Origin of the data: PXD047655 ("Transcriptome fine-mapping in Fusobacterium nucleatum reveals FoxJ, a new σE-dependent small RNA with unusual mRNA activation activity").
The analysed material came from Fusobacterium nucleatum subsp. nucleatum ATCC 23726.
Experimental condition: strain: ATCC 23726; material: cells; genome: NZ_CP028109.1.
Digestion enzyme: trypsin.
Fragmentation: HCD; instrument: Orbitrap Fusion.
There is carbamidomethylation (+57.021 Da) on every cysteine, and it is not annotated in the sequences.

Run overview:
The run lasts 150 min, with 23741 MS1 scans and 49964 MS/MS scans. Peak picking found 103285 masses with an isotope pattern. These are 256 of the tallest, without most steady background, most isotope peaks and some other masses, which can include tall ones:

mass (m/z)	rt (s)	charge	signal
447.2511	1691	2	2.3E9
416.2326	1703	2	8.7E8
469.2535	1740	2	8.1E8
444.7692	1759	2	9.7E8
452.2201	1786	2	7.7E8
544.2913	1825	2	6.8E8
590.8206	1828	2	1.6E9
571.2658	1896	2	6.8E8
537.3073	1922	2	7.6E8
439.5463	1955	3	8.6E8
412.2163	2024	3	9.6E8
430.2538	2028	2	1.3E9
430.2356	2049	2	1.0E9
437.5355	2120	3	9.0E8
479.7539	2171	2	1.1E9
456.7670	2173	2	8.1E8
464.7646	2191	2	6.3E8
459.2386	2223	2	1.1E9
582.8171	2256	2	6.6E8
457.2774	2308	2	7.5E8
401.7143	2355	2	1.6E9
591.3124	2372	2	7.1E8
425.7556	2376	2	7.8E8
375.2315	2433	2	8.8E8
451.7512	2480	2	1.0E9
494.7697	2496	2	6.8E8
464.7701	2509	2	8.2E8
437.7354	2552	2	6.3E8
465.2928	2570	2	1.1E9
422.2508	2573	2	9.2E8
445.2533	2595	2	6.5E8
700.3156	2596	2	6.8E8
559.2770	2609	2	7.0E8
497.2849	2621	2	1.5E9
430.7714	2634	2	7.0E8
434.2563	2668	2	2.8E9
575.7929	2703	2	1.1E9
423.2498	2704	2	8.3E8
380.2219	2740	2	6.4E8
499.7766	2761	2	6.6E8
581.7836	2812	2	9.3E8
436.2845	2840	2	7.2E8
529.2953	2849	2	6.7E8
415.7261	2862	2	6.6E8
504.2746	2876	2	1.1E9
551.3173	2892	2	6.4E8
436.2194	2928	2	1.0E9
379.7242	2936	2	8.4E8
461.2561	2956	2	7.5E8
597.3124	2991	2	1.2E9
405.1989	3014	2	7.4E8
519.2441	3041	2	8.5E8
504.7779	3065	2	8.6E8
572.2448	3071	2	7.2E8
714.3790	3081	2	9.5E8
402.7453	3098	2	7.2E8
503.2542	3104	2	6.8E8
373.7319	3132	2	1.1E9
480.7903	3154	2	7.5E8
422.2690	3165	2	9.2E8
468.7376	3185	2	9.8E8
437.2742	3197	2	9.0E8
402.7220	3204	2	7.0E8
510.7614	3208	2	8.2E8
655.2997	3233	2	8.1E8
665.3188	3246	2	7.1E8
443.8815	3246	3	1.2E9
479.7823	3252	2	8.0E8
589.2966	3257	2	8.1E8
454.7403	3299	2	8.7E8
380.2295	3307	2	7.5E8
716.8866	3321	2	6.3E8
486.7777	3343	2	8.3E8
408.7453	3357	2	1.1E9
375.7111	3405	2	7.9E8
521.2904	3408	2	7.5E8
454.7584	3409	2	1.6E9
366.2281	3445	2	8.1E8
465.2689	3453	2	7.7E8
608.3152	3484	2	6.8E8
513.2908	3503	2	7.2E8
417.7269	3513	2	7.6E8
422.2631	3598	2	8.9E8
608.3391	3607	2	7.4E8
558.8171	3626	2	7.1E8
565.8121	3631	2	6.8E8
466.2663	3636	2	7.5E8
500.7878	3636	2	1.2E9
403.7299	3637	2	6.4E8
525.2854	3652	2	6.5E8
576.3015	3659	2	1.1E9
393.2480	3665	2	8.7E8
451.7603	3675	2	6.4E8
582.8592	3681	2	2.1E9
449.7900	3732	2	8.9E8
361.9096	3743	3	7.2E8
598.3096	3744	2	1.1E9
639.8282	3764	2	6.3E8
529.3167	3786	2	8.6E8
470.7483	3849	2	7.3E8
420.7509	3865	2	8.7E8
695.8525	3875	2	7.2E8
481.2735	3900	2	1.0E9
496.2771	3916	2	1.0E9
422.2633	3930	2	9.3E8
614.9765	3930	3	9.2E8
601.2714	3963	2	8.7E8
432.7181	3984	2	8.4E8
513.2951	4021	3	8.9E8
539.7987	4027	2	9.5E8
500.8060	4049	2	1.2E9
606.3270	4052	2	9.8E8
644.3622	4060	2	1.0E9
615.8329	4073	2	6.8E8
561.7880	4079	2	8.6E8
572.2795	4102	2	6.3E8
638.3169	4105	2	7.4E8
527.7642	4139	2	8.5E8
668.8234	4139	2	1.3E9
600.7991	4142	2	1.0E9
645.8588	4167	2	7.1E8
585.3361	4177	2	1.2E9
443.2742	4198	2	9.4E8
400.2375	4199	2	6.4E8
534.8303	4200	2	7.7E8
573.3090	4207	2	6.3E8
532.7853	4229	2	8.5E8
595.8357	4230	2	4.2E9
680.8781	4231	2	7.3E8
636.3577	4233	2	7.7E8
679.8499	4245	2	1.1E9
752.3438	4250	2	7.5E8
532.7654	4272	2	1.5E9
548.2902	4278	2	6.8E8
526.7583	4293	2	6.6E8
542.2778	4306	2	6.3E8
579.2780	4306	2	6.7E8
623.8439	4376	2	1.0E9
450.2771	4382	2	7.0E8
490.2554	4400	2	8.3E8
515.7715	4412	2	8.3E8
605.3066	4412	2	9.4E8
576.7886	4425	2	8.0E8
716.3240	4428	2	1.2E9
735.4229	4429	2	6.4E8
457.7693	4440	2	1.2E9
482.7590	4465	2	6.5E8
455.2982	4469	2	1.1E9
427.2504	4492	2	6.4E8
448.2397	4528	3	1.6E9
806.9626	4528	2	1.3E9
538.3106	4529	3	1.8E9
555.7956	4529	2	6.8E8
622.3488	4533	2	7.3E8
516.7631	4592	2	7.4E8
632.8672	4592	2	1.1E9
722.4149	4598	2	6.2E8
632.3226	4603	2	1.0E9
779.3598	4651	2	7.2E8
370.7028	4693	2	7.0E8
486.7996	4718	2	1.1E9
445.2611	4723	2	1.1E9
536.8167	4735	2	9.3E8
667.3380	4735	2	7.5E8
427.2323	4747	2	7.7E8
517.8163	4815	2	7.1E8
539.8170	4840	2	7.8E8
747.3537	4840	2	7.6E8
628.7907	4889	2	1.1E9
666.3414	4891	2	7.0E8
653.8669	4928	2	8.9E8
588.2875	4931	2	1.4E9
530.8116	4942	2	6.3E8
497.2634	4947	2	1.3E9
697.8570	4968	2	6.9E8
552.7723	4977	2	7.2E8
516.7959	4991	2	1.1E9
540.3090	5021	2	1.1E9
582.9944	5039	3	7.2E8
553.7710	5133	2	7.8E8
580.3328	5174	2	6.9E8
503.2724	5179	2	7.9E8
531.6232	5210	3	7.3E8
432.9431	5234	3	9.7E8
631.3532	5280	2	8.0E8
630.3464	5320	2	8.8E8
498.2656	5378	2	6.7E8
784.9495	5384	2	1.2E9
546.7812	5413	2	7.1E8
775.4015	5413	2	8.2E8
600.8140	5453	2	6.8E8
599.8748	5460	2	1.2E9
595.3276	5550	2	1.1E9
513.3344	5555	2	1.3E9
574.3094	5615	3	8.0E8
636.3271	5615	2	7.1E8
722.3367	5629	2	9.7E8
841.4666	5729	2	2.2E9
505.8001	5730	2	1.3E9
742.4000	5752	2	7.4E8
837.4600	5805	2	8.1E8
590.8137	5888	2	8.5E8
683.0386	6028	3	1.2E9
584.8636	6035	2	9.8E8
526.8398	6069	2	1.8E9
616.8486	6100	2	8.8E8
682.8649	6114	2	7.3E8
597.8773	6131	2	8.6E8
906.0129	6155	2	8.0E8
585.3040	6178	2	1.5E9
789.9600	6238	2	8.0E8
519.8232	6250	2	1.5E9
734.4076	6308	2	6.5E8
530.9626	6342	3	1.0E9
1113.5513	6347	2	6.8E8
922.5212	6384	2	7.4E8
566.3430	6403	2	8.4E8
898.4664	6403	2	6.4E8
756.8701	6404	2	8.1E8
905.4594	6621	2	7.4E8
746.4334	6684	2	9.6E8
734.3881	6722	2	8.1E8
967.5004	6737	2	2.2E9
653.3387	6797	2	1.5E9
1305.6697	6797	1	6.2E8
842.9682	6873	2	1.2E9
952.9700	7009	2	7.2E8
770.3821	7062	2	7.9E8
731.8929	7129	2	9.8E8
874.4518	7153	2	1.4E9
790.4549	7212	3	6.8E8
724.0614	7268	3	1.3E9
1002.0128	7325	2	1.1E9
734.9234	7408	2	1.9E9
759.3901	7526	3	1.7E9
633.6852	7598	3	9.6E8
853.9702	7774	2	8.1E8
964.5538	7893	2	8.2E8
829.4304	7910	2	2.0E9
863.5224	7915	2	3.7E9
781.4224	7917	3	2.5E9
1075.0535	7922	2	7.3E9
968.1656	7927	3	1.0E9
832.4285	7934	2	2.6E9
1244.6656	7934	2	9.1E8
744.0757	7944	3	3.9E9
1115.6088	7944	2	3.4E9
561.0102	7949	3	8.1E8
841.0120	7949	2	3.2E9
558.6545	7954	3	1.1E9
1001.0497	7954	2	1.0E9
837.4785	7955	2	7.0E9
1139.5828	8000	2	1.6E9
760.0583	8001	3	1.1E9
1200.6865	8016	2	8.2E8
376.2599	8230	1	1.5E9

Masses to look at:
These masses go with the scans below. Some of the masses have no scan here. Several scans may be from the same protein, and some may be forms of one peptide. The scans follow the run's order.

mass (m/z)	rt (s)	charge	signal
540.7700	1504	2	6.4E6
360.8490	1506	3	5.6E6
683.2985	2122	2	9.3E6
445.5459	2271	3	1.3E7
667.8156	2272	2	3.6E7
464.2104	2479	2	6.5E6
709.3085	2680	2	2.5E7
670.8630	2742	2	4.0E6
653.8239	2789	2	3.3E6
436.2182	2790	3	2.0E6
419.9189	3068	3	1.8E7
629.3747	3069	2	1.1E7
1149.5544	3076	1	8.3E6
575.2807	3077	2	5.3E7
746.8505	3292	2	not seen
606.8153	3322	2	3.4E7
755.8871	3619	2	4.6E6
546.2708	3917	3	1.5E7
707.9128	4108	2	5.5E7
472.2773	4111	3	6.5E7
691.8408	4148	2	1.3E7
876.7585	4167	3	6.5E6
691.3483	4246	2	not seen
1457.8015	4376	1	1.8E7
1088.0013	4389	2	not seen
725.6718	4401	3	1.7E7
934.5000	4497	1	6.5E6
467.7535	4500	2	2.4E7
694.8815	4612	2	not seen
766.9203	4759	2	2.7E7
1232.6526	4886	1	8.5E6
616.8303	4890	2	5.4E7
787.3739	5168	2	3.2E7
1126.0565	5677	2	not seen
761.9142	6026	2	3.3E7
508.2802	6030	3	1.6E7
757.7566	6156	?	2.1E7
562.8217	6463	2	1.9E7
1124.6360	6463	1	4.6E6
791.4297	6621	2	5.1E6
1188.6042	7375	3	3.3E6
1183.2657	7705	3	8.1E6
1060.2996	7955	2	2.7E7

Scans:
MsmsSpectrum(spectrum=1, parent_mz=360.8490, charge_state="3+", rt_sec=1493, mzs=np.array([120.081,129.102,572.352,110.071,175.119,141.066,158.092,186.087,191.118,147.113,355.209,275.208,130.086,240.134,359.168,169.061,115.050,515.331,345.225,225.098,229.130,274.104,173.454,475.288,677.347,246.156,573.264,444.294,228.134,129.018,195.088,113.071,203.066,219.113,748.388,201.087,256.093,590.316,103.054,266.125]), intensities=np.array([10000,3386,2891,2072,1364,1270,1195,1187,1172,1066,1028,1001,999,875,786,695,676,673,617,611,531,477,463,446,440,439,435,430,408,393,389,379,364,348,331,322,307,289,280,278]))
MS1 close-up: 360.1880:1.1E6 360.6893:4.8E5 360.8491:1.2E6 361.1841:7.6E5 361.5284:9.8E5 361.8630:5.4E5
Annotation: imm F 120.081, y1-H2O 129.102, a2 191.118, y1 147.113, y2 275.208, y1-NH3 130.086, internal-ASD 274.104, y4 475.288, y6 677.347, b2 219.113, y7 748.388, internal-ASD-H2O 256.093, y5 590.316
Peptide: FANASDAEKK [99%]
Source protein: Chaperone protein DnaJ (dnaJ, Q8RH03)
Probable co-eluting peptide: GGATSHGAVVAR [z=3] - b2 115.050, y1 175.119, b3 186.087, y2 246.156, y3 345.225, y4 444.294, y5 515.331, y6 572.352

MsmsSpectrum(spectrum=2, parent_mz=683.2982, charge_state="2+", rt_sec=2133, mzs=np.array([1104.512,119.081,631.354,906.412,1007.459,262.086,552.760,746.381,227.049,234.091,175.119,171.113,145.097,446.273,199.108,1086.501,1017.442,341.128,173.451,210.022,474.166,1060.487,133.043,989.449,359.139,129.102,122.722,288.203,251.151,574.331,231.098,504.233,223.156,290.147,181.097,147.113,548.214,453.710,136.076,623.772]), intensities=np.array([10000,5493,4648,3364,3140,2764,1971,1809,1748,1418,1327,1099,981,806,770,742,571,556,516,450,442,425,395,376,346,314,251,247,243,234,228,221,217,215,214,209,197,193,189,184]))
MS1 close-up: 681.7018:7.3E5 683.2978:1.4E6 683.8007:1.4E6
Annotation: y10 1104.512, y6 631.354, y8 906.412, y9 1007.459, b2 262.086, y10 2+ 552.760, y7 746.381, a2 234.091, y1 175.119, internal-PT-CO 171.113, y4 446.273, internal-PT 199.108, y10-H2O 1086.501, b3-H2O 341.128, internal-PTCN[+0.9840] 474.166, imm C(cam) 133.043, y9-H2O 989.449, b3 359.139, y2 288.203, y5 574.331, y9 2+ 504.233, internal-PT-H2O 181.097, y8 2+ 453.710, y11-H2O 2+ 623.772
Peptide: TCPTCN[+0.9840]GQGTIR [99%]
Source protein: Chaperone protein DnaJ (dnaJ, Q8RH03)

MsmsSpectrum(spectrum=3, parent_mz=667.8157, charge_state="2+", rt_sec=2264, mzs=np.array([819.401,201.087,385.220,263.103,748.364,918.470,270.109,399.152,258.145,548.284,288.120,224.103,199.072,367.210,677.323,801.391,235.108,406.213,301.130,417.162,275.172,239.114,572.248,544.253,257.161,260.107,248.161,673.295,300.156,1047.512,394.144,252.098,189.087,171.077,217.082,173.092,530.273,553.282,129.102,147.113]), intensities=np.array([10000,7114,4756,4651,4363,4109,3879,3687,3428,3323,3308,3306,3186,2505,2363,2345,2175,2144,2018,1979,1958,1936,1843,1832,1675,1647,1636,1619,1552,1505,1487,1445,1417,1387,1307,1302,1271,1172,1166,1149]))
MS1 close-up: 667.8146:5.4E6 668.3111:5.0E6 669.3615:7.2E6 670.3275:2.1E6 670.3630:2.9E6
Annotation: y7 819.401, internal-AE 201.087, y3 385.220, y6 748.364, y8 918.470, b3-H2O 270.109, b4-H2O 399.152, y4 548.284, b3 288.120, b2-H2O 199.072, y3-H2O 367.210, y5 677.323, y7-H2O 801.391, internal-YH 301.130, b4 417.162, internal-HT 239.114, y2 248.161, internal-AEV 300.156, y9 1047.512, a2 189.087, b2 217.082, internal-AE-CO 173.092, y4-H2O 530.273, y1-H2O 129.102, y1 147.113
Peptide: ESAEVAAEYHTK [99%]
Source protein: Sialic acid-binding periplasmic protein SiaP (siaP, D5RBC6)

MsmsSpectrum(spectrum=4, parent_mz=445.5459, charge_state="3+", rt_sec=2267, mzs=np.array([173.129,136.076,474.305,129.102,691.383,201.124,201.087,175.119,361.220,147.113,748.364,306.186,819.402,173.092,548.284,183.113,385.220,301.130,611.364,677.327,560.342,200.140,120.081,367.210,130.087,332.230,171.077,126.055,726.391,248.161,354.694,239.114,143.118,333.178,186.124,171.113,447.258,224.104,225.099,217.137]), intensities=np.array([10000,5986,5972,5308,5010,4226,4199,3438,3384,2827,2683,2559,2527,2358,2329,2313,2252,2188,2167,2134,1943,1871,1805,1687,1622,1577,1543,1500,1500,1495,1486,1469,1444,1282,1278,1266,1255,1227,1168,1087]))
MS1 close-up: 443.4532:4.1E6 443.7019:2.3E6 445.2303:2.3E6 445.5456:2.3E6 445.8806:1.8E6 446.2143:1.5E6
Same neutral mass as scan 3, in a different charge state and at about the same time. Recurring here: that scan's y1, y2, y3, y4, y5, y6 and y7.
Annotation: imm Y 136.076, y1-H2O 129.102, y1 147.113, y6 748.364, y7 819.402, y4 548.284, y3 385.220, y5 677.327, y3-H2O 367.210, y1-NH3 130.087, y2 248.161
Peptide: ESAEVAAEYHTK [99%]
Source protein: Sialic acid-binding periplasmic protein SiaP (siaP, D5RBC6)

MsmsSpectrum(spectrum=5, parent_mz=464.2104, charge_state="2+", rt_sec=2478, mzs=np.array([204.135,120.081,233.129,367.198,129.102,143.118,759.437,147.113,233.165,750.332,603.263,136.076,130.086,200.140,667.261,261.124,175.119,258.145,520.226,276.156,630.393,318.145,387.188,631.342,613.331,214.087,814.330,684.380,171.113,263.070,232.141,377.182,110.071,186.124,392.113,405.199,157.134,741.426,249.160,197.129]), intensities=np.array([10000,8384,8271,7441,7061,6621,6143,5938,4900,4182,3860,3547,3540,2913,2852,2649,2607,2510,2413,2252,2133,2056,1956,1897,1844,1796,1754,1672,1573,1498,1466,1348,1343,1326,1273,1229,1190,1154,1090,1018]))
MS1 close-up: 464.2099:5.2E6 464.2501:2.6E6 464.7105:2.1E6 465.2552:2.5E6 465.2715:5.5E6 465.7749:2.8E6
Annotation: imm F 120.081, y1-H2O 129.102, y1 147.113, a2 233.165, y6-CH4SO 750.332, y5-CH4SO 603.263, y1-NH3 130.086, y5 667.261, y2-H2O 258.145, y4 520.226, y2 276.156, y3-H2O 387.188, y6 814.330, internal-M[+15.9949]DE 392.113, y3 405.199
Peptide: LFM[+15.9949]DEEK [99%]
Source protein: Sialic acid-binding periplasmic protein SiaP (siaP, D5RBC6)

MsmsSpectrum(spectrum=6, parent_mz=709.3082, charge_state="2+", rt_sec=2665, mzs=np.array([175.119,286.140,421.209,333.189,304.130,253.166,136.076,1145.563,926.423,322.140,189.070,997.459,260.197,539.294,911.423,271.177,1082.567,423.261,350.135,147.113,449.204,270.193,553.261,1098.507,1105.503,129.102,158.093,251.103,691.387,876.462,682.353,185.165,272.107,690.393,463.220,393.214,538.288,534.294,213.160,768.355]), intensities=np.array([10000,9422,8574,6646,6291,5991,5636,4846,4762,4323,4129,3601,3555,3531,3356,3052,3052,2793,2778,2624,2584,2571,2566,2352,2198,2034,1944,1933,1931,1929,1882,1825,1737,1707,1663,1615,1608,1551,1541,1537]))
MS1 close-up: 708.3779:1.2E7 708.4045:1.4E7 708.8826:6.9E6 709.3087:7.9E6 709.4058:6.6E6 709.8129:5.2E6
Annotation: y3-H2O 421.209, imm Y 136.076, y8 926.423, b2 189.070, y9 997.459, y1 147.113, y4 553.261, y10 1098.507, y1-H2O 129.102, y6 768.355
Peptide: MGMTAGTSQNEYK [99%]
Source protein: Sialic acid-binding periplasmic protein SiaP (siaP, D5RBC6)

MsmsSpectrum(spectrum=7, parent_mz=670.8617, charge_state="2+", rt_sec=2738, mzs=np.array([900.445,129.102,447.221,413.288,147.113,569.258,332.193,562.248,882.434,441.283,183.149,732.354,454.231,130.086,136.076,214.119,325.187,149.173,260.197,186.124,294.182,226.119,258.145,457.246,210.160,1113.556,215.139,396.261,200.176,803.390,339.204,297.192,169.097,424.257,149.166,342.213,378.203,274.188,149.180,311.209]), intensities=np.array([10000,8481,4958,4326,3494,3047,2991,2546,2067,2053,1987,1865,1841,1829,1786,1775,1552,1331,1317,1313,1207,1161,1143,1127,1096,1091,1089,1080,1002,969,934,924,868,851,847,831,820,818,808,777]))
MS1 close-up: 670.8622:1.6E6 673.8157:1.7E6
Annotation: y9 900.445, y1-H2O 129.102, y4 447.221, a4 413.288, y1 147.113, internal-PAGIDD 569.258, y3 332.193, y5 562.248, y9-H2O 882.434, b4 441.283, y7 732.354, internal-PAGID 454.231, y1-NH3 130.086, internal-VN 214.119, b3-NH3 325.187, internal-VN-CO 186.124, internal-PAG 226.119, y2-NH3 258.145, b2-H2O 210.160, y11 1113.556, a2 200.176, y8 803.390, internal-PAGI 339.204, internal-PA 169.097, b4-NH3 424.257, b3 342.213
Peptide: KVNVPAGIDDGQK [99%]
Source protein: Chaperone protein DnaJ (dnaJ, Q8RH03)

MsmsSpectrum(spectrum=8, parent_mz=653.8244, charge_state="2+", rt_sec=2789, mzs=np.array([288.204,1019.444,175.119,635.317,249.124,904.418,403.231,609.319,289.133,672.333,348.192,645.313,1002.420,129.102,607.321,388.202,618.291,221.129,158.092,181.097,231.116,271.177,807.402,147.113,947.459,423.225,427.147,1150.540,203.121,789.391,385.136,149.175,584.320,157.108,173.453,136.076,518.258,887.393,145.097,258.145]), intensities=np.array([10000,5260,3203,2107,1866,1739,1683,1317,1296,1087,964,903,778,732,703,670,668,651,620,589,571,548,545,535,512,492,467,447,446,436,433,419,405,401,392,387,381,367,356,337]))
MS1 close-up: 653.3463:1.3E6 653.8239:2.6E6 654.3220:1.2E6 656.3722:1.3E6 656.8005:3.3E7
Annotation: y2 288.204, b9 1019.444, y1 175.119, b5 635.317, b8 904.418, y3 403.231, y6 672.333, precursor-NH3 2+ 645.313, b9-NH3 1002.420, a5 607.321, b5-NH3 618.291, y1-NH3 158.092, y2-NH3 271.177, y10 1150.540, b7 789.391, internal-PGN[+0.9840]D 385.136, y1-H2O 157.108, imm Y 136.076, y4 518.258, b8-NH3 887.393
Peptide: RSYVEPGN[+0.9840]DLR [99%]
Source protein: Chaperone protein DnaJ (dnaJ, Q8RH03)

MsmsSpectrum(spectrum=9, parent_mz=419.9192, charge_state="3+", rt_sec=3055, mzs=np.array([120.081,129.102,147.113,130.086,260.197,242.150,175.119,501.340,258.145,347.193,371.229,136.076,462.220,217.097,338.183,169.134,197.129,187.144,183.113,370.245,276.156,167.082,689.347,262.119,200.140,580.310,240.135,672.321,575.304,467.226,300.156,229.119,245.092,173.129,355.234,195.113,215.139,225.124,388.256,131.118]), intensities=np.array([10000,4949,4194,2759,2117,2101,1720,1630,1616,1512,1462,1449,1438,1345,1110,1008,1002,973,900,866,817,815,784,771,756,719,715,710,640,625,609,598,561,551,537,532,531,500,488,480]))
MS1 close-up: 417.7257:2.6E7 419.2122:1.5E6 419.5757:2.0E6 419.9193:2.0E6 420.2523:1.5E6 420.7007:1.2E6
Annotation: b2 2+ 129.102, y1 147.113, y1-NH3 130.086, y2 260.197, y4 501.340, b4 2+ 258.145, y3-NH3 371.229, y3-H2O 370.245, internal-ILQ 355.234, y3 388.256
Peptide: KKEEEILQLK [99%]
Source protein: Uncharacterized protein (HMPREF0397_0616, D5RBN1)
Probable co-eluting peptide: FNIDAEK [z=2] - b2 262.119, y2 276.156, y3 347.193, y4 462.220, y5 575.304, y6 689.347

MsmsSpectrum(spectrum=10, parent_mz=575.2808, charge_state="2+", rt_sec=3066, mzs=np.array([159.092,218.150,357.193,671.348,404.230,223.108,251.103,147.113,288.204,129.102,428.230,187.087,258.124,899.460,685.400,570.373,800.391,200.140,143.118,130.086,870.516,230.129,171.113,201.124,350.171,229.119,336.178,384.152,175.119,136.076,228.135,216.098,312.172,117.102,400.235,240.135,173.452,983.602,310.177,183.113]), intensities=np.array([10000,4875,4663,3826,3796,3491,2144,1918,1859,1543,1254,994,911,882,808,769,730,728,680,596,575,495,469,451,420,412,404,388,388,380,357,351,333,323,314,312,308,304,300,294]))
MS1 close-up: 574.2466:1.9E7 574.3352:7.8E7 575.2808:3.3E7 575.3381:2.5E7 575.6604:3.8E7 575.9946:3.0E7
Annotation: y6 671.348, a2 223.108, b2 251.103, y2 288.204, y8 899.460, y7 800.391, b3 350.171, y6 2+ 336.178, internal-PGND 384.152, y1 175.119, imm Y 136.076
Peptide: SYVEPGNDLR [99%]
Source protein: Chaperone protein DnaJ (dnaJ, Q8RH03)

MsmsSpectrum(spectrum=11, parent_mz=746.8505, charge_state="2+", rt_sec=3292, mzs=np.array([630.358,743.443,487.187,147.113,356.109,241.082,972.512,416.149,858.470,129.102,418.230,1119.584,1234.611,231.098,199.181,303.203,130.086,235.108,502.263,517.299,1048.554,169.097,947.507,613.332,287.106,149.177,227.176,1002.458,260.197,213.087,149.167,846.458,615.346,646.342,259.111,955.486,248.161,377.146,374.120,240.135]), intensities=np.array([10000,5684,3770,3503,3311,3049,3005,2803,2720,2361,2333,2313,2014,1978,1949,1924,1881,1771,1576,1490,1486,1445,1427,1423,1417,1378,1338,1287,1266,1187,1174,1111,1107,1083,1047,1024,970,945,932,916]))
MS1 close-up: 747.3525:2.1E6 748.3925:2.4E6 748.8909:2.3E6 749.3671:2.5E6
Annotation: y5 630.358, y6 743.443, y1 147.113, b3-H2O 356.109, b2-H2O 241.082, y8 972.512, y7 858.470, y1-H2O 129.102, y9 1119.584, y10 1234.611, a2 231.098, y1-NH3 130.086, y5-NH3 613.332, y8-NH3 955.486, y2 248.161, internal-DFN 377.146, b3 374.120
Peptide: EEDFNDIPRETK [99%]
Source protein: Uncharacterized protein (HMPREF0397_0616, D5RBN1)

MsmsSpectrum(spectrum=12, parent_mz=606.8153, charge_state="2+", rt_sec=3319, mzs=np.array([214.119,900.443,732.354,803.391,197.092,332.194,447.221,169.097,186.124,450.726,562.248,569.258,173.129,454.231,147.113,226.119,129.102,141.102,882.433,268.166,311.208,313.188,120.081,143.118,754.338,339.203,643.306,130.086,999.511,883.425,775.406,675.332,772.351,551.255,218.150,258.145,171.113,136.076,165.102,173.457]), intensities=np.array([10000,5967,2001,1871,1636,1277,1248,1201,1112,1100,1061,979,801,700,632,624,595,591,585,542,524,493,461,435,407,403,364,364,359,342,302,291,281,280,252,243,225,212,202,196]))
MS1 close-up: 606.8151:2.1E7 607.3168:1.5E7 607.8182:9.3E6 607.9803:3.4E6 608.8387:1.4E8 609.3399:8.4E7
Relative to scan 7, this peptide measures about 128.09 Da lighter. Recurring here: that scan's y1, y3, y4, y5, y7, y8 and y9. Shifted by that mass: that scan's b3 to 214.119 (b2 here), b4 to 313.188 (b3 here).
Annotation: b2 214.119, y9 900.443, y7 732.354, y8 803.391, b2-NH3 197.092, y3 332.194, y4 447.221, internal-PA 169.097, a2 186.124, y9 2+ 450.726, y5 562.248, internal-PAGIDD 569.258, internal-PAGID 454.231, y1 147.113, internal-PAG 226.119, y1-H2O 129.102, internal-PA-CO 141.102, y9-H2O 882.433, internal-VPA 268.166, b3 313.188, internal-GI-CO 143.118, internal-PAGI 339.203, y1-NH3 130.086, y10 999.511, y9-NH3 883.425, y6 675.332, y2-NH3 258.145, internal-GI 171.113
Peptide: VNVPAGIDDGQK [99%]
Source protein: Chaperone protein DnaJ (dnaJ, Q8RH03)

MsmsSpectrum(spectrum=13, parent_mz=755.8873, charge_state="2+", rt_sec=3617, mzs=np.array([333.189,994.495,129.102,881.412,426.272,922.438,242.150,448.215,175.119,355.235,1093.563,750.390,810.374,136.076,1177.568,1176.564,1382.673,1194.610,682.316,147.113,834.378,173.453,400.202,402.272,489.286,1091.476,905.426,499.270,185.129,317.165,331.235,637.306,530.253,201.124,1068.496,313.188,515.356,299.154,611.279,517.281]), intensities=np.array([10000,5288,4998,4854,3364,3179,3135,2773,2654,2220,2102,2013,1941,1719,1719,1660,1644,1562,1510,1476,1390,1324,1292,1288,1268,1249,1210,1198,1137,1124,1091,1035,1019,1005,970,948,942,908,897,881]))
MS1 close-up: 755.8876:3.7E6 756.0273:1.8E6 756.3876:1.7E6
Annotation: y3 333.189, y9 994.495, y8 881.412, y4 448.215, y1 175.119, y10 1093.563, y7 810.374, imm Y 136.076, y13 1382.673, y11 1194.610, y6 682.316, b4-H2O 400.202, a5 489.286, b5-H2O 499.270, internal-LA 185.129, b3 317.165, internal-TV 201.124, internal-LAQ 313.188, b3-H2O 299.154, y5 611.279, b5 517.281
Peptide: KGMTVLAQAYN[+0.9840]GTR [99%]
Source protein: Sialic acid-binding periplasmic protein SiaP (siaP, D5RBC6)

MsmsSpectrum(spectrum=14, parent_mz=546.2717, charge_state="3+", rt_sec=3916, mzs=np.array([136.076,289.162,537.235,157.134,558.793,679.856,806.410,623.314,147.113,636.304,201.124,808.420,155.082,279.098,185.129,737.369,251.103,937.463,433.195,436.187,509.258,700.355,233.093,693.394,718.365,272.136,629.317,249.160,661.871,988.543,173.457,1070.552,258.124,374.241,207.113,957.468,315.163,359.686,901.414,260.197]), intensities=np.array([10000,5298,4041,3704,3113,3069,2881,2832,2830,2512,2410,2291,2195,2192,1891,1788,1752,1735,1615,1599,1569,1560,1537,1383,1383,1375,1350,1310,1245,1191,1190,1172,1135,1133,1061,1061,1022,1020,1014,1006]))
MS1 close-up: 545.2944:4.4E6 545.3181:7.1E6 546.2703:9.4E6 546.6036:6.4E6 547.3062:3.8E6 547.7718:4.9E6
Annotation: imm Y 136.076, y2 289.162, y9 2+ 558.793, y11 2+ 679.856, y10 2+ 623.314, internal-VT 201.124, b2 279.098, y12 2+ 737.369, a2 251.103, y8 2+ 509.258, y2-NH3 272.136, y7-NH3 901.414
Peptide: YDLEVVTQERDNR [99%]
Source protein: Uncharacterized protein (HMPREF0397_0616, D5RBN1)
Probable co-eluting peptide: SHHALTAIGLVTCEK [z=3] - y1 147.113, b4 433.195, y3 436.187, y4 537.235, y5 636.304, b7 718.365, y7 806.410

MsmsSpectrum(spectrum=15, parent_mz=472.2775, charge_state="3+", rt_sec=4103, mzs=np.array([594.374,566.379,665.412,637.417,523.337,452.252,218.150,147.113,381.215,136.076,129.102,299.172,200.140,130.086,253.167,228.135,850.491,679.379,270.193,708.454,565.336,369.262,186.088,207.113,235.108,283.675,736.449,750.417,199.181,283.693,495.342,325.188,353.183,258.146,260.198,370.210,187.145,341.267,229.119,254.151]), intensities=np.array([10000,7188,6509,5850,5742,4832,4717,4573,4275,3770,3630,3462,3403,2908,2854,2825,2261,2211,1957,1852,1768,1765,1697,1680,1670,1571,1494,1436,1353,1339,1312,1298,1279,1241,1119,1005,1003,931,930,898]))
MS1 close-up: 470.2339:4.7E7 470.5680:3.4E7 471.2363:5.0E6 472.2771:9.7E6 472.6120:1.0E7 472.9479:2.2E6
Annotation: b6 594.374, a6 566.379, b7 665.412, a7 637.417, b5 523.337, y4 452.252, y2 218.150, y1 147.113, y3 381.215, imm Y 136.076, y1-H2O 129.102, internal-ANL 299.172, y2-H2O 200.140, y1-NH3 130.086, b2-NH3 253.167, internal-NL 228.135, b9 850.491, y6 679.379, b2 270.193, a8 708.454, y5 565.336, b3 369.262, internal-AN 186.088, internal-AY-CO 207.113, internal-AY 235.108, b8 736.449, y7 750.417, a5 495.342, internal-VPGA 325.188, internal-AANL 370.210, a3 341.267, internal-VPG 254.151
Peptide: LRVPGAAANLAYAK [99%]
Source protein: Sialic acid-binding periplasmic protein SiaP (siaP, D5RBC6)

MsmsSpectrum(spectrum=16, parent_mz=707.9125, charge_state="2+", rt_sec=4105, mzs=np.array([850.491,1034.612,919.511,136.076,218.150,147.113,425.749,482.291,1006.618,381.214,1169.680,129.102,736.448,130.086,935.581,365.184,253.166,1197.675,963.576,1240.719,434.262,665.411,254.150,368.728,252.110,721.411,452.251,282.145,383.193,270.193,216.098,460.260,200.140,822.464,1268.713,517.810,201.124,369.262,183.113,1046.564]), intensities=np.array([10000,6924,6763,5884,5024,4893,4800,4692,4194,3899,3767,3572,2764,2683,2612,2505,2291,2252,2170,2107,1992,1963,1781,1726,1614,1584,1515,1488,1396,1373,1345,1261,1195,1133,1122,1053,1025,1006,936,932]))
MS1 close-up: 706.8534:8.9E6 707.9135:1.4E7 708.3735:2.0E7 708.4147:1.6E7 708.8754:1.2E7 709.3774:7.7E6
The same neutral mass as scan 15, in a different charge state and at about the same time. Recurring here: that scan's b3, b7, b8, b9, y1, y2, y3 and y4.
Annotation: b9 850.491, b11 1034.612, imm Y 136.076, y2 218.150, y1 147.113, b9 2+ 425.749, b10 2+ 482.291, a11 1006.618, y3 381.214, a12 1169.680, y1-H2O 129.102, b8 736.448, y1-NH3 130.086, a10 935.581, b2-NH3 253.166, b12 1197.675, b10 963.576, a13 1240.719, b7 665.411, internal-VPG 254.150, b8 2+ 368.728, y4 452.251, b2 270.193, y2-H2O 200.140, b13 1268.713, b11 2+ 517.810, y2-NH3 201.124, b3 369.262, y11 1046.564
Peptide: LRVPGAAANLAYAK [99%]
Source protein: Sialic acid-binding periplasmic protein SiaP (siaP, D5RBC6)

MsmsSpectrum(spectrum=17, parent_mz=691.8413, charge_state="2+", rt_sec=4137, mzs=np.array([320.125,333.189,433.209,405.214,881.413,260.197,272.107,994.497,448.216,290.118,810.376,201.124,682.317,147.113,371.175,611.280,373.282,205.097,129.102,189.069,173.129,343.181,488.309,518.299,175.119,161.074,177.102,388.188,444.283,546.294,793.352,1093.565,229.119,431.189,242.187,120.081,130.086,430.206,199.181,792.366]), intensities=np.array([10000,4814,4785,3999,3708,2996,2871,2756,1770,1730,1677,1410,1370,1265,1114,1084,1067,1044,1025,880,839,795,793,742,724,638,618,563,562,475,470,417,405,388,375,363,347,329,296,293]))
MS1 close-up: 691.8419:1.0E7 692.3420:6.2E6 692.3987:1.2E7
Against scan 13, this peptide measures about 128.09 Da lighter. Shared peaks include that scan's y3, y4, y5, y6, y7, y8, y9 and y10. Moved by the same mass: that scan's b3 to 189.069 (b2 here).
Annotation: y3 333.189, y8 881.413, b3-H2O 272.107, y9 994.497, y4 448.216, b3 290.118, y7 810.376, internal-TV 201.124, y6 682.317, b4-H2O 371.175, y5 611.280, b2 189.069, internal-TV-CO 173.129, y1 175.119, a2 161.074, y7-NH3 793.352, y10 1093.565, y4-NH3 431.189, y4-H2O 430.206, y7-H2O 792.366
Peptide: GMTVLAQAYN[+0.9840]GTR [99%]
Source protein: Sialic acid-binding periplasmic protein SiaP (siaP, D5RBC6)

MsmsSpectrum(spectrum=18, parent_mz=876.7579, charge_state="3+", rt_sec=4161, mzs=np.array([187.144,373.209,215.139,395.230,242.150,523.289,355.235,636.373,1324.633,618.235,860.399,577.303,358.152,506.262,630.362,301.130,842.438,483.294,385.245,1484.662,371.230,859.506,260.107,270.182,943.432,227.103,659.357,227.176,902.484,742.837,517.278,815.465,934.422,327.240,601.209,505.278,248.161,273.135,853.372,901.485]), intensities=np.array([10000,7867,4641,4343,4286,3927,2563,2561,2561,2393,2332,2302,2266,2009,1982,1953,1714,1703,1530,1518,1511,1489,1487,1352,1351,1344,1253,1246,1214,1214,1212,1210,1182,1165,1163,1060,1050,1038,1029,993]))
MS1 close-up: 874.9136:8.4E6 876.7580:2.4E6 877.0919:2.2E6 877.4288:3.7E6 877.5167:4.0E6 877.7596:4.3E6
Annotation: a2 187.144, y3 373.209, b2 215.139, y12 1324.633, b4 385.245, y13 1484.662, internal-LGV 270.182, y17 2+ 943.432, y13 2+ 742.837, y8 815.465, y17-H2O 2+ 934.422
Peptide: TILGVMQSQSVCPDCHGTGKVPEK [90%]
Source protein: Chaperone protein DnaJ (dnaJ, Q8RH03)

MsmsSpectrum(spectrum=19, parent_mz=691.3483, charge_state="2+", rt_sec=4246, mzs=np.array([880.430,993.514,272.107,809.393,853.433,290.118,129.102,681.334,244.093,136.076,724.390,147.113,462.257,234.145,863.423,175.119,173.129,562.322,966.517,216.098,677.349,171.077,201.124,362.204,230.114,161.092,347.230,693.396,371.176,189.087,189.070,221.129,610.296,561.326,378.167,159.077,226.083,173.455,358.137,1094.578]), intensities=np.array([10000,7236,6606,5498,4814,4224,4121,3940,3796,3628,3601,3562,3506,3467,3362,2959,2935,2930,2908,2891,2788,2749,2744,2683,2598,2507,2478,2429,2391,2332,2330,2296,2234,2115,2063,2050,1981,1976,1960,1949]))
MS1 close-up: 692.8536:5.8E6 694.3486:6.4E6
Against scan 17, this peptide measures about 0.99 Da lighter. Shared peaks include that scan's b2, b3 and y1. Shifted by that mass: scan 17's y5 to 610.296, y6 to 681.334, y7 to 809.393, y8 to 880.430, y9 to 993.514.
Annotation: y8 880.430, y9 993.514, b3-H2O 272.107, y7 809.393, b3 290.118, y6 681.334, imm Y 136.076, y1 175.119, b4-H2O 371.176, b2 189.070, y5 610.296
Peptide: GMTVLAQAYNGTR [99%]
Source protein: Sialic acid-binding periplasmic protein SiaP (siaP, D5RBC6)

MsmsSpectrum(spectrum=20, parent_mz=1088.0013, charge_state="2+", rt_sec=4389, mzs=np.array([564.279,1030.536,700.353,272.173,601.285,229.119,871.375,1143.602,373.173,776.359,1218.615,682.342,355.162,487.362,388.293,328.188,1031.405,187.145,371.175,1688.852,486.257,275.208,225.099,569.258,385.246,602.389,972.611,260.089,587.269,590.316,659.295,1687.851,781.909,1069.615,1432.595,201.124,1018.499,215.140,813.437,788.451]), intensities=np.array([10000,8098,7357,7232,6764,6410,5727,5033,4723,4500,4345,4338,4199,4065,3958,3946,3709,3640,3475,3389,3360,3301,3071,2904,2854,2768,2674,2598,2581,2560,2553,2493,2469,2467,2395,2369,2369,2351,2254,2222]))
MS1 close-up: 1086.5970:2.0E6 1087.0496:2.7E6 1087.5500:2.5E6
Against scan 18, this peptide measures about 453.26 Da lighter. Recurring here: that scan's b2 and b4. Moved by the same mass: scan 18's y12 to 871.375 (y8 here), y13 to 1031.405 (y9 here).
Annotation: y8 871.375, y9 1031.405, a2 187.145, b4 385.246, y6 659.295, y13 1432.595, b2 215.140
Peptide: TILGVMQSQSVCPDCHGTGK [90%]
Source protein: Chaperone protein DnaJ (dnaJ, Q8RH03)

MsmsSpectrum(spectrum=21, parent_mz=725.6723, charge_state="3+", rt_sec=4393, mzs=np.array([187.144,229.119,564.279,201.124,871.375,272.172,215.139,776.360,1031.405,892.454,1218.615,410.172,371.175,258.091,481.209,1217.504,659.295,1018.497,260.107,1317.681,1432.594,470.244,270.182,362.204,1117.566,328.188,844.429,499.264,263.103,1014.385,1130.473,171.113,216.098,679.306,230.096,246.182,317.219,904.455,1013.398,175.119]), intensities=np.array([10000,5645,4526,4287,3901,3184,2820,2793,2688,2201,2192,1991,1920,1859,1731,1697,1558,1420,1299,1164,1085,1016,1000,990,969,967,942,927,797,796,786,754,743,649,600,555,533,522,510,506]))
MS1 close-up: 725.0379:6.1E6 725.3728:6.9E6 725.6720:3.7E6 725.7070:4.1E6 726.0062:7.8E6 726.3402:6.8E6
The same neutral mass as scan 20, at another charge and at about the same time. Shared peaks include scan 20's b2, y6, y8, y9 and y13.
Annotation: a2 187.144, y8 871.375, b2 215.139, y9 1031.405, y11 1217.504, y6 659.295, y13 1432.594, internal-LGV 270.182, y4 362.204, y5 499.264, y9-NH3 1014.385, y10 1130.473, internal-GTG 216.098, y9-H2O 1013.398
Peptide: TILGVMQSQSVCPDCHGTGK [90%]
Source protein: Chaperone protein DnaJ (dnaJ, Q8RH03)

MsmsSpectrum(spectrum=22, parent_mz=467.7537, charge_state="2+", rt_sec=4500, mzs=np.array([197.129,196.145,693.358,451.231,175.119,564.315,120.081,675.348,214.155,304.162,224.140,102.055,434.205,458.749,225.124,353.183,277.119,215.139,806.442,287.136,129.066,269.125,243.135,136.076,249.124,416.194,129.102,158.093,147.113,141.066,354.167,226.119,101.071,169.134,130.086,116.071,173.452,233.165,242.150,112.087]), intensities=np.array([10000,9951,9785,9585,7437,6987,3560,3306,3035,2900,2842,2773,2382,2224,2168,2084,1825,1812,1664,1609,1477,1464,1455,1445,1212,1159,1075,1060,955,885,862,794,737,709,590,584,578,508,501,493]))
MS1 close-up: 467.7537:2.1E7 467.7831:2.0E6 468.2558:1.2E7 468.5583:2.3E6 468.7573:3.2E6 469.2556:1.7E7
Annotation: y5 693.358, y3 451.231, y1 175.119, y4 564.315, imm F 120.081, y5-H2O 675.348, a2 214.155, y2 304.162, b2-H2O 224.140, imm E 102.055, y3-NH3 434.205, precursor-H2O 2+ 458.749, b2-NH3 225.124, b3-H2O 353.183, internal-FE 277.119, internal-LE-CO 215.139, y6 806.442, y2-NH3 287.136, internal-LE 243.135, internal-FE-CO 249.124, y1-NH3 158.093, b3-NH3 354.167, a1 101.071, b2 242.150, imm R-NH3 112.087
Peptide: QLEIFER [99%]
Source protein: Uncharacterized protein (HMPREF0397_0616, D5RBN1)

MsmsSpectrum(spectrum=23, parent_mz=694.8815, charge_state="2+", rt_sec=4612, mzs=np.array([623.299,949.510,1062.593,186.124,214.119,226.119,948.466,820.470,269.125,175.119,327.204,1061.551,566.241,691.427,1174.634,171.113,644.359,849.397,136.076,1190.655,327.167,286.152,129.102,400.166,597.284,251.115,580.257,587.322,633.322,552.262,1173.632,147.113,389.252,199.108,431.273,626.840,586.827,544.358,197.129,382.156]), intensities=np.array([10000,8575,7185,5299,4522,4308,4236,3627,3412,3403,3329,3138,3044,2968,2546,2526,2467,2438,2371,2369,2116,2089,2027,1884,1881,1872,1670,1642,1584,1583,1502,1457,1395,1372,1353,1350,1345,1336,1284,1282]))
Annotation: y7 949.510, y8 1062.593, y6 820.470, y1 175.119, y5 691.427, a2 171.113, y10 2+ 644.359, y9 1190.655, b3 327.167, y9-NH3 2+ 587.322, y9-NH3 1173.632, b2 199.108, y3 431.273, y9-H2O 2+ 586.827, y4 544.358
Peptide: TPQIEEFIQKR [99%]
Source protein: Uncharacterized protein (HMPREF0397_0616, D5RBN1)

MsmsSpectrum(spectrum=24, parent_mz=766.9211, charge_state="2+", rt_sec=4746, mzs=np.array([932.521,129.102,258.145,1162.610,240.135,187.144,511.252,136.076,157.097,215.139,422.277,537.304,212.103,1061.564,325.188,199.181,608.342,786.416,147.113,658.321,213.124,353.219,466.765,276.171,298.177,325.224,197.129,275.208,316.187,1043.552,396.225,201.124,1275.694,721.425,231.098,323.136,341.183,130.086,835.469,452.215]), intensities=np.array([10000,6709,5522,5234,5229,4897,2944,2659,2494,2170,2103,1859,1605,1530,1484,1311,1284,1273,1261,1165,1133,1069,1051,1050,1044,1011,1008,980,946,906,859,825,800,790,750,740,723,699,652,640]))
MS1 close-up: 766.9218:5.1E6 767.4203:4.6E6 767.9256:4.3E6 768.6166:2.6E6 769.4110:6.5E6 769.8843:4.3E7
Annotation: y8 932.521, a2 129.102, b3 258.145, y10 1162.610, b3-H2O 240.135, internal-TI-CO 187.144, internal-PNLAD 511.252, b2 157.097, internal-TI 215.139, y3 422.277, y4 537.304, internal-PN 212.103, y9 1061.564, internal-PNL 325.188, y5 608.342, y1 147.113, internal-PNLADF 658.321, b4-H2O 353.219, y8 2+ 466.765, internal-FK 276.171, internal-TIT-H2O 298.177, internal-TI-H2O 197.129, y2 275.208, internal-TIT 316.187, y9-H2O 1043.552, internal-PNLA 396.225, internal-VT 201.124, y11 1275.694, y6 721.425, internal-TE 231.098, y1-NH3 130.086, y7 835.469
Peptide: GVTITEPNLADFKK [99%]
Source protein: Sialic acid-binding periplasmic protein SiaP (siaP, D5RBC6)

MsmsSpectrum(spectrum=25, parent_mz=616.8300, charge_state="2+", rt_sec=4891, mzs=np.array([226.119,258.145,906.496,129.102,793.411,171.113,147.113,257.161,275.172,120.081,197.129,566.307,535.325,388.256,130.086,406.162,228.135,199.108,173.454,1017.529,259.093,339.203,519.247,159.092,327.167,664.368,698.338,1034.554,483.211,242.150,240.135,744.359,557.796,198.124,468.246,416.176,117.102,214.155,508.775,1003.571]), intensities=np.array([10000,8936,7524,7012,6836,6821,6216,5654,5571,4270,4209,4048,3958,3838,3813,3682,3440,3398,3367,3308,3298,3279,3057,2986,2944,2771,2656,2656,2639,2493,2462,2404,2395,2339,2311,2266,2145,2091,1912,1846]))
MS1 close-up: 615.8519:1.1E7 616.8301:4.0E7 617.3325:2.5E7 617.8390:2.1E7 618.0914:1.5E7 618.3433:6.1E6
Compared with scan 23, the neutral mass is about 156.10 Da lighter. Shared peaks include scan 23's b2 and b3. Shifted by that mass: scan 23's y3 to 275.172 (y2 here), y4 to 388.256 (y3 here), y5 to 535.325 (y4 here), y6 to 664.368 (y5 here), y7 to 793.411 (y6 here).
Annotation: internal-PQ 226.119, y2-NH3 258.145, y7 906.496, y1-H2O 129.102, y6 793.411, a2 171.113, y1 147.113, y2-H2O 257.161, y2 275.172, imm F 120.081, y9 2+ 566.307, y4 535.325, y3 388.256, y1-NH3 130.086, internal-EEF 406.162, b2 199.108, y8-NH3 1017.529, internal-EE 259.093, internal-PQI 339.203, internal-IEEF 519.247, b3 327.167, y5 664.368, b6 698.338, y8 1034.554, internal-QI 242.150, internal-PQIEEF 744.359, y9-NH3 2+ 557.796, internal-PQ-CO 198.124, internal-PQIE 468.246, internal-QI-CO 214.155, y8-H2O 2+ 508.775
Peptide: TPQIEEFIQK [99%]
Source protein: Uncharacterized protein (HMPREF0397_0616, D5RBN1)

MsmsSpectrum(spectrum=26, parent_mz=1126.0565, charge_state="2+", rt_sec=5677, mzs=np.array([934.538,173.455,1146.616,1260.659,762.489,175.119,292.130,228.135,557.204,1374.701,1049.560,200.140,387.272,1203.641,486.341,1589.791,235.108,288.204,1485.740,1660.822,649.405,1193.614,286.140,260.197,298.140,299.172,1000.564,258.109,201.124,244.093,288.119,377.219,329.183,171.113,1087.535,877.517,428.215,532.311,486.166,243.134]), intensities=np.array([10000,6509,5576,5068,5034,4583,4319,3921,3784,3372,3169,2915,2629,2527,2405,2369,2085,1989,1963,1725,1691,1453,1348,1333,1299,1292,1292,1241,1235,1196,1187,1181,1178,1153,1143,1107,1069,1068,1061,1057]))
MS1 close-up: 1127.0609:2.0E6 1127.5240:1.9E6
Annotation: y8 934.538, y10 1146.616, y12 1260.659, y6 762.489, y1 175.119, b3 292.130, internal-GLG 228.135, y13 1374.701, y9 1049.560, y3 387.272, y11 1203.641, y4 486.341, y15 1589.791, b2 235.108, y2 288.204, y14-NH3 1485.740, y16 1660.822, y5 649.405, internal-GDL 286.140, internal-AGLG 299.172, internal-GEA 258.109, internal-EAS 288.119, internal-GL 171.113, y7 877.517
Peptide: YAGLGEASQNGGPN[+0.9840]GDLYVVIR [99%]
Source protein: Chaperone protein DnaJ (dnaJ, Q8RH03)

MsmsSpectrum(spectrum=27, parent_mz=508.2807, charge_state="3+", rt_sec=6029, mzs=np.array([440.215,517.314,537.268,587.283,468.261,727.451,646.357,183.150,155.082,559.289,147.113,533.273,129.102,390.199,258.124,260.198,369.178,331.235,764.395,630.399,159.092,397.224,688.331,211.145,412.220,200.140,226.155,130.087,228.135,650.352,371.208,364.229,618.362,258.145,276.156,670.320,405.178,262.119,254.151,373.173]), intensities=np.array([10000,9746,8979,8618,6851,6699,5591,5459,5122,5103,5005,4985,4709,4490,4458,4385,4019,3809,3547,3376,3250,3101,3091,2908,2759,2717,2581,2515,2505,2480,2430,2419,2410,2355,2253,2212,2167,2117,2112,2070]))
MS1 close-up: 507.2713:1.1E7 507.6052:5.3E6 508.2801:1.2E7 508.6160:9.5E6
Annotation: y4 537.268, b5 646.357, y1 147.113, b4 533.273, y1-H2O 129.102, y3 390.199, y6 764.395, y1-NH3 130.087, y5 650.352, a5 618.362, y2-H2O 258.145, y2 276.156, internal-FQE 405.178, y3-NH3 373.173
Peptide: KFQEILNIFNEK [99%]
Source protein: Uncharacterized protein (HMPREF0397_0616, D5RBN1)

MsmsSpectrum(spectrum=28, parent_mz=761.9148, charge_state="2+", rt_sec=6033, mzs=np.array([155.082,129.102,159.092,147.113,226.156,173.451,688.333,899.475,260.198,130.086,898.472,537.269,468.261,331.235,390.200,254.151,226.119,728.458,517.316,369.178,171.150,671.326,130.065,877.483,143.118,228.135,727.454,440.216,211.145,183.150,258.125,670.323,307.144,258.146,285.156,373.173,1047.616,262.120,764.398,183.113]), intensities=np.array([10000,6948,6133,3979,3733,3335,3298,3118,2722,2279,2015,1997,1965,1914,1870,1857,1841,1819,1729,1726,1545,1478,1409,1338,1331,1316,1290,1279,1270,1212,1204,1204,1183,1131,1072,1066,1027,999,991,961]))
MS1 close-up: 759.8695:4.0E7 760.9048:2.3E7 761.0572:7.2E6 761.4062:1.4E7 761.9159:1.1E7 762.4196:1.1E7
Same neutral mass as scan 27, in a different charge state and at about the same time. Shared peaks include that scan's y1, y3, y4 and y6.
Annotation: y1-H2O 129.102, y1 147.113, y1-NH3 130.086, y4 537.269, y3 390.200, y7 877.483, y2-H2O 258.146, y3-NH3 373.173, y6 764.398
Peptide: KFQEILNIFNEK [90%]
Source protein: Uncharacterized protein (HMPREF0397_0616, D5RBN1)

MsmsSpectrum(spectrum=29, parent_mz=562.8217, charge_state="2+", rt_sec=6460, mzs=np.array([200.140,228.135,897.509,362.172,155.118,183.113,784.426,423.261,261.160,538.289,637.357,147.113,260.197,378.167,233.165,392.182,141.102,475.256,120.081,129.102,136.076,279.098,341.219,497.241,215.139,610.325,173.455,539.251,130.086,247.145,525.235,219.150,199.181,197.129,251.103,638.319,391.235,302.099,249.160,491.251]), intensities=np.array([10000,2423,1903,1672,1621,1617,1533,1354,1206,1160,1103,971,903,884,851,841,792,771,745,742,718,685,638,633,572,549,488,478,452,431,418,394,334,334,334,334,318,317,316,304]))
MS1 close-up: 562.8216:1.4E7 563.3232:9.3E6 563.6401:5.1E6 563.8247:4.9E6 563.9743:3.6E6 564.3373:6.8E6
Annotation: a2 200.140, b2 228.135, y7 897.509, internal-FVD 362.172, y6 784.426, y3 423.261, internal-LF 261.160, y4 538.289, y5 637.357, y1 147.113, y2 260.197, internal-VDY 378.167, internal-LF-CO 233.165, internal-DYL 392.182, internal-LFVD 475.256, imm F 120.081, y1-H2O 129.102, imm Y 136.076, internal-DY 279.098, b3 341.219, y1-NH3 130.086, internal-FV 247.145, internal-FVDY 525.235, internal-FV-CO 219.150, internal-DY-CO 251.103, internal-VDYL 491.251
Peptide: NILFVDYLK [99%]
Source protein: Uncharacterized protein (HMPREF0397_0616, D5RBN1)

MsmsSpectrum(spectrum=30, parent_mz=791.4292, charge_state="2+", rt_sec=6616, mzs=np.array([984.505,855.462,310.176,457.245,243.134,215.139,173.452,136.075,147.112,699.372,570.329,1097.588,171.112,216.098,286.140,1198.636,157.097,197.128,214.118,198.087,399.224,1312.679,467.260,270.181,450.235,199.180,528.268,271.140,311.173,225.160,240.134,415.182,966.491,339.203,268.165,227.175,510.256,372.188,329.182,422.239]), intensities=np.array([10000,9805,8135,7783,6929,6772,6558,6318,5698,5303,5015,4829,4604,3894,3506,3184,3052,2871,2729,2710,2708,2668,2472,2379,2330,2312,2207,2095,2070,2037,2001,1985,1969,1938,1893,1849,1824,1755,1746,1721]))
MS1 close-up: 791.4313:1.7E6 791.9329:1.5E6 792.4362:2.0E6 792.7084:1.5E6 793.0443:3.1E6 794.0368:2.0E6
Annotation: y8 984.505, y7 855.462, y2 310.176, y3 457.245, internal-LE 243.134, internal-TL 215.139, imm Y 136.075, y1 147.112, y5 699.372, y4 570.329, y9 1097.588, b2 171.112, internal-NT 216.098, internal-EGV 286.140, y10 1198.636, internal-GV 157.097, internal-TL-H2O 197.128, internal-VN 214.118, internal-NT-H2O 198.087, internal-LEGV 399.224, y11 1312.679, b5-H2O 467.260, b3 270.181, internal-GVN 271.140, internal-NTL-H2O 311.173, internal-EGVE 415.182, y8-H2O 966.491, internal-GVNT 372.188, internal-NTL 329.182
Peptide: LGVNTLEGVELFYK [99%]
Source protein: Hydrolase (HMPREF0397_0345, D5RAW0)

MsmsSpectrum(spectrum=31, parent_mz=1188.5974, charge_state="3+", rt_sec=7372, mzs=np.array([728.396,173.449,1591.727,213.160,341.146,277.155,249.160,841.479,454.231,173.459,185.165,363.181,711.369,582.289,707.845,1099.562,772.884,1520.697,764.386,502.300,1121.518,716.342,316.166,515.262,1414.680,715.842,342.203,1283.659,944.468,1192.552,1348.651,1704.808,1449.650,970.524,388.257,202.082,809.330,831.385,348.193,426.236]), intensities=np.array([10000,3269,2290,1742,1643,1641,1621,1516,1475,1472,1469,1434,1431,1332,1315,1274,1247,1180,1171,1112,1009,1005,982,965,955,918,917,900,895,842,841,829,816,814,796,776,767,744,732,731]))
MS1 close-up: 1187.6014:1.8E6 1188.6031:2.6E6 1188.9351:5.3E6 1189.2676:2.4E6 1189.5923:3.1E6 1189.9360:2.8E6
Annotation: y6 728.396, internal-LV 213.160, internal-PEN 341.146, b2 277.155, a2 249.160, y7 841.479, internal-LPEN 454.231, internal-LV-CO 185.165, y6-NH3 711.369, internal-PENLQ 582.289, b12 2+ 707.845, y9 1099.562, b13 2+ 764.386, y4 502.300, b12 1414.680, y11-CH4SO 1283.659, b8 944.468, y8 970.524, y3 388.257, internal-SN 202.082, b7 831.385, b3 348.193
Peptide: YLAMTNHILNDQLYLVSNITM[+15.9949]EELPENLQK [90%]
Source protein: Sialic acid-binding periplasmic protein SiaP (siaP, D5RBC6)

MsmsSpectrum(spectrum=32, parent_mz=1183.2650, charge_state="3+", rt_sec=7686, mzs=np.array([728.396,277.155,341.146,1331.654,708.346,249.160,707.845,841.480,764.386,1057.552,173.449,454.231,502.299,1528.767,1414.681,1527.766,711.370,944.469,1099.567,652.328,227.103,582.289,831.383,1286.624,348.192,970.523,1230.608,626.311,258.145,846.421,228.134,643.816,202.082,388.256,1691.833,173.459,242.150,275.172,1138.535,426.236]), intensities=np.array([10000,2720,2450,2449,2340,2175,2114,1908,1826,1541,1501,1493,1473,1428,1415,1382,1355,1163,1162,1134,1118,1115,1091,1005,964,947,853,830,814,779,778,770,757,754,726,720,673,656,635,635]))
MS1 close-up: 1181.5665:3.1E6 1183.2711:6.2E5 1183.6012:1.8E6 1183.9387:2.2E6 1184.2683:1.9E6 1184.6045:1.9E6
Relative to scan 31, the neutral mass is about 16.00 Da lighter. Shared peaks include that scan's b12 2+, b13 2+, y3, y4, y6, y7, y8 and y9.
Annotation: y6 728.396, b2 277.155, internal-PEN 341.146, y11 1331.654, b12 2+ M+1 708.346, a2 249.160, b12 2+ 707.845, y7 841.480, b13 2+ 764.386, b9 1057.552, internal-LPEN 454.231, y4 502.299, b13 M+1 1528.767, b12 1414.681, b13 1527.766, y6-NH3 711.370, b8 944.469, y9 1099.567, internal-PE 227.103, internal-PENLQ 582.289, b7 831.383, b11 1286.624, b3 348.192, y8 970.523, y10 1230.608, y2-NH3 258.145, internal-LN 228.134, b11 2+ 643.816, internal-SN 202.082, y3 388.256, internal-QL 242.150, y2 275.172
Peptide: YLAMTNHILNDQLYLVSNITMEELPENLQK [99%]
Source protein: Sialic acid-binding periplasmic protein SiaP (siaP, D5RBC6)

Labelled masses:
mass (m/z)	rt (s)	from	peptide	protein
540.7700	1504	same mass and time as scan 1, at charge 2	FANASDAEKK	dnaJ
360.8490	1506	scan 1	FANASDAEKK	dnaJ
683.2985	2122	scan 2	TCPTCN[+0.9840]GQGTIR	dnaJ
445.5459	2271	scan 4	ESAEVAAEYHTK	siaP
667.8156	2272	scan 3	ESAEVAAEYHTK	siaP
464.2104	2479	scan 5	LFM[+15.9949]DEEK	siaP
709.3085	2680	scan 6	MGMTAGTSQNEYK	siaP
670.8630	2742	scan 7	KVNVPAGIDDGQK	dnaJ
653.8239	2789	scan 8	RSYVEPGN[+0.9840]DLR	dnaJ
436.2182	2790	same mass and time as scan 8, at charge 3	RSYVEPGN[+0.9840]DLR	dnaJ
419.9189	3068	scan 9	KKEEEILQLK	Uncharacterized protein (D5RBN1)
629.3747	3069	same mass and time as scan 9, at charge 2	KKEEEILQLK	Uncharacterized protein (D5RBN1)
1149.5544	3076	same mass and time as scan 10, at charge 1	SYVEPGNDLR	dnaJ
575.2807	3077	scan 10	SYVEPGNDLR	dnaJ
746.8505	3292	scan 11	EEDFNDIPRETK	Uncharacterized protein (D5RBN1)
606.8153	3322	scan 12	VNVPAGIDDGQK	dnaJ
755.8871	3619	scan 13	KGMTVLAQAYN[+0.9840]GTR	siaP
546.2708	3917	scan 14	YDLEVVTQERDNR	Uncharacterized protein (D5RBN1)
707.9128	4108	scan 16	LRVPGAAANLAYAK	siaP
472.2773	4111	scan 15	LRVPGAAANLAYAK	siaP
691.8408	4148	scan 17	GMTVLAQAYN[+0.9840]GTR	siaP
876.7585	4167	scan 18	TILGVMQSQSVCPDCHGTGKVPEK	dnaJ
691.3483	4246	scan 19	GMTVLAQAYNGTR	siaP
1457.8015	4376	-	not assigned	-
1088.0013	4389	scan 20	TILGVMQSQSVCPDCHGTGK	dnaJ
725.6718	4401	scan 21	TILGVMQSQSVCPDCHGTGK	dnaJ
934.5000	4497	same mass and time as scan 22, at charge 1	QLEIFER	Uncharacterized protein (D5RBN1)
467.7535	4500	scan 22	QLEIFER	Uncharacterized protein (D5RBN1)
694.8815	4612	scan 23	TPQIEEFIQKR	Uncharacterized protein (D5RBN1)
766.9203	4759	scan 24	GVTITEPNLADFKK	siaP
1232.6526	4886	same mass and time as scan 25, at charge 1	TPQIEEFIQK	Uncharacterized protein (D5RBN1)
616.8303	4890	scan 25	TPQIEEFIQK	Uncharacterized protein (D5RBN1)
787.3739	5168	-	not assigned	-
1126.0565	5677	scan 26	YAGLGEASQNGGPN[+0.9840]GDLYVVIR	dnaJ
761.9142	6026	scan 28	KFQEILNIFNEK	Uncharacterized protein (D5RBN1)
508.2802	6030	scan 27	KFQEILNIFNEK	Uncharacterized protein (D5RBN1)
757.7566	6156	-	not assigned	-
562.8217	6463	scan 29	NILFVDYLK	Uncharacterized protein (D5RBN1)
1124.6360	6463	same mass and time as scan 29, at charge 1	NILFVDYLK	Uncharacterized protein (D5RBN1)
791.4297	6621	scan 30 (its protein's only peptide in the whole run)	LGVNTLEGVELFYK	Hydrolase (D5RAW0) (rests on one peptide)
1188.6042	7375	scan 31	YLAMTNHILNDQLYLVSNITM[+15.9949]EELPENLQK	siaP
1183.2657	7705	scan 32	YLAMTNHILNDQLYLVSNITMEELPENLQK	siaP
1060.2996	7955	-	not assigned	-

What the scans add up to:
- Scans 1, 2, 7, 8, 10, 12, 18, 20, 21 and 26: 9 peptides of Chaperone protein DnaJ (dnaJ, Q8RH03). These scans cover residues 37-46, 125-135, 176-187, 192-215, 233-245 and 248-269 of its 392 residues.
- Scans 3, 4, 5, 6, 13, 15, 16, 17, 19, 24, 31 and 32: 8 peptides of Sialic acid-binding periplasmic protein SiaP (siaP, D5RBC6). These scans cover residues 29-41, 136-149, 168-181, 225-254, 258-276 and 286-299 of its 327 residues.
- Scans 9, 11, 14, 22, 23, 25, 27, 28 and 29: 8 peptides of Uncharacterized protein (HMPREF0397_0616, D5RBN1). These scans cover residues 28-50, 55-61, 103-135 and 206-216 of its 225 residues.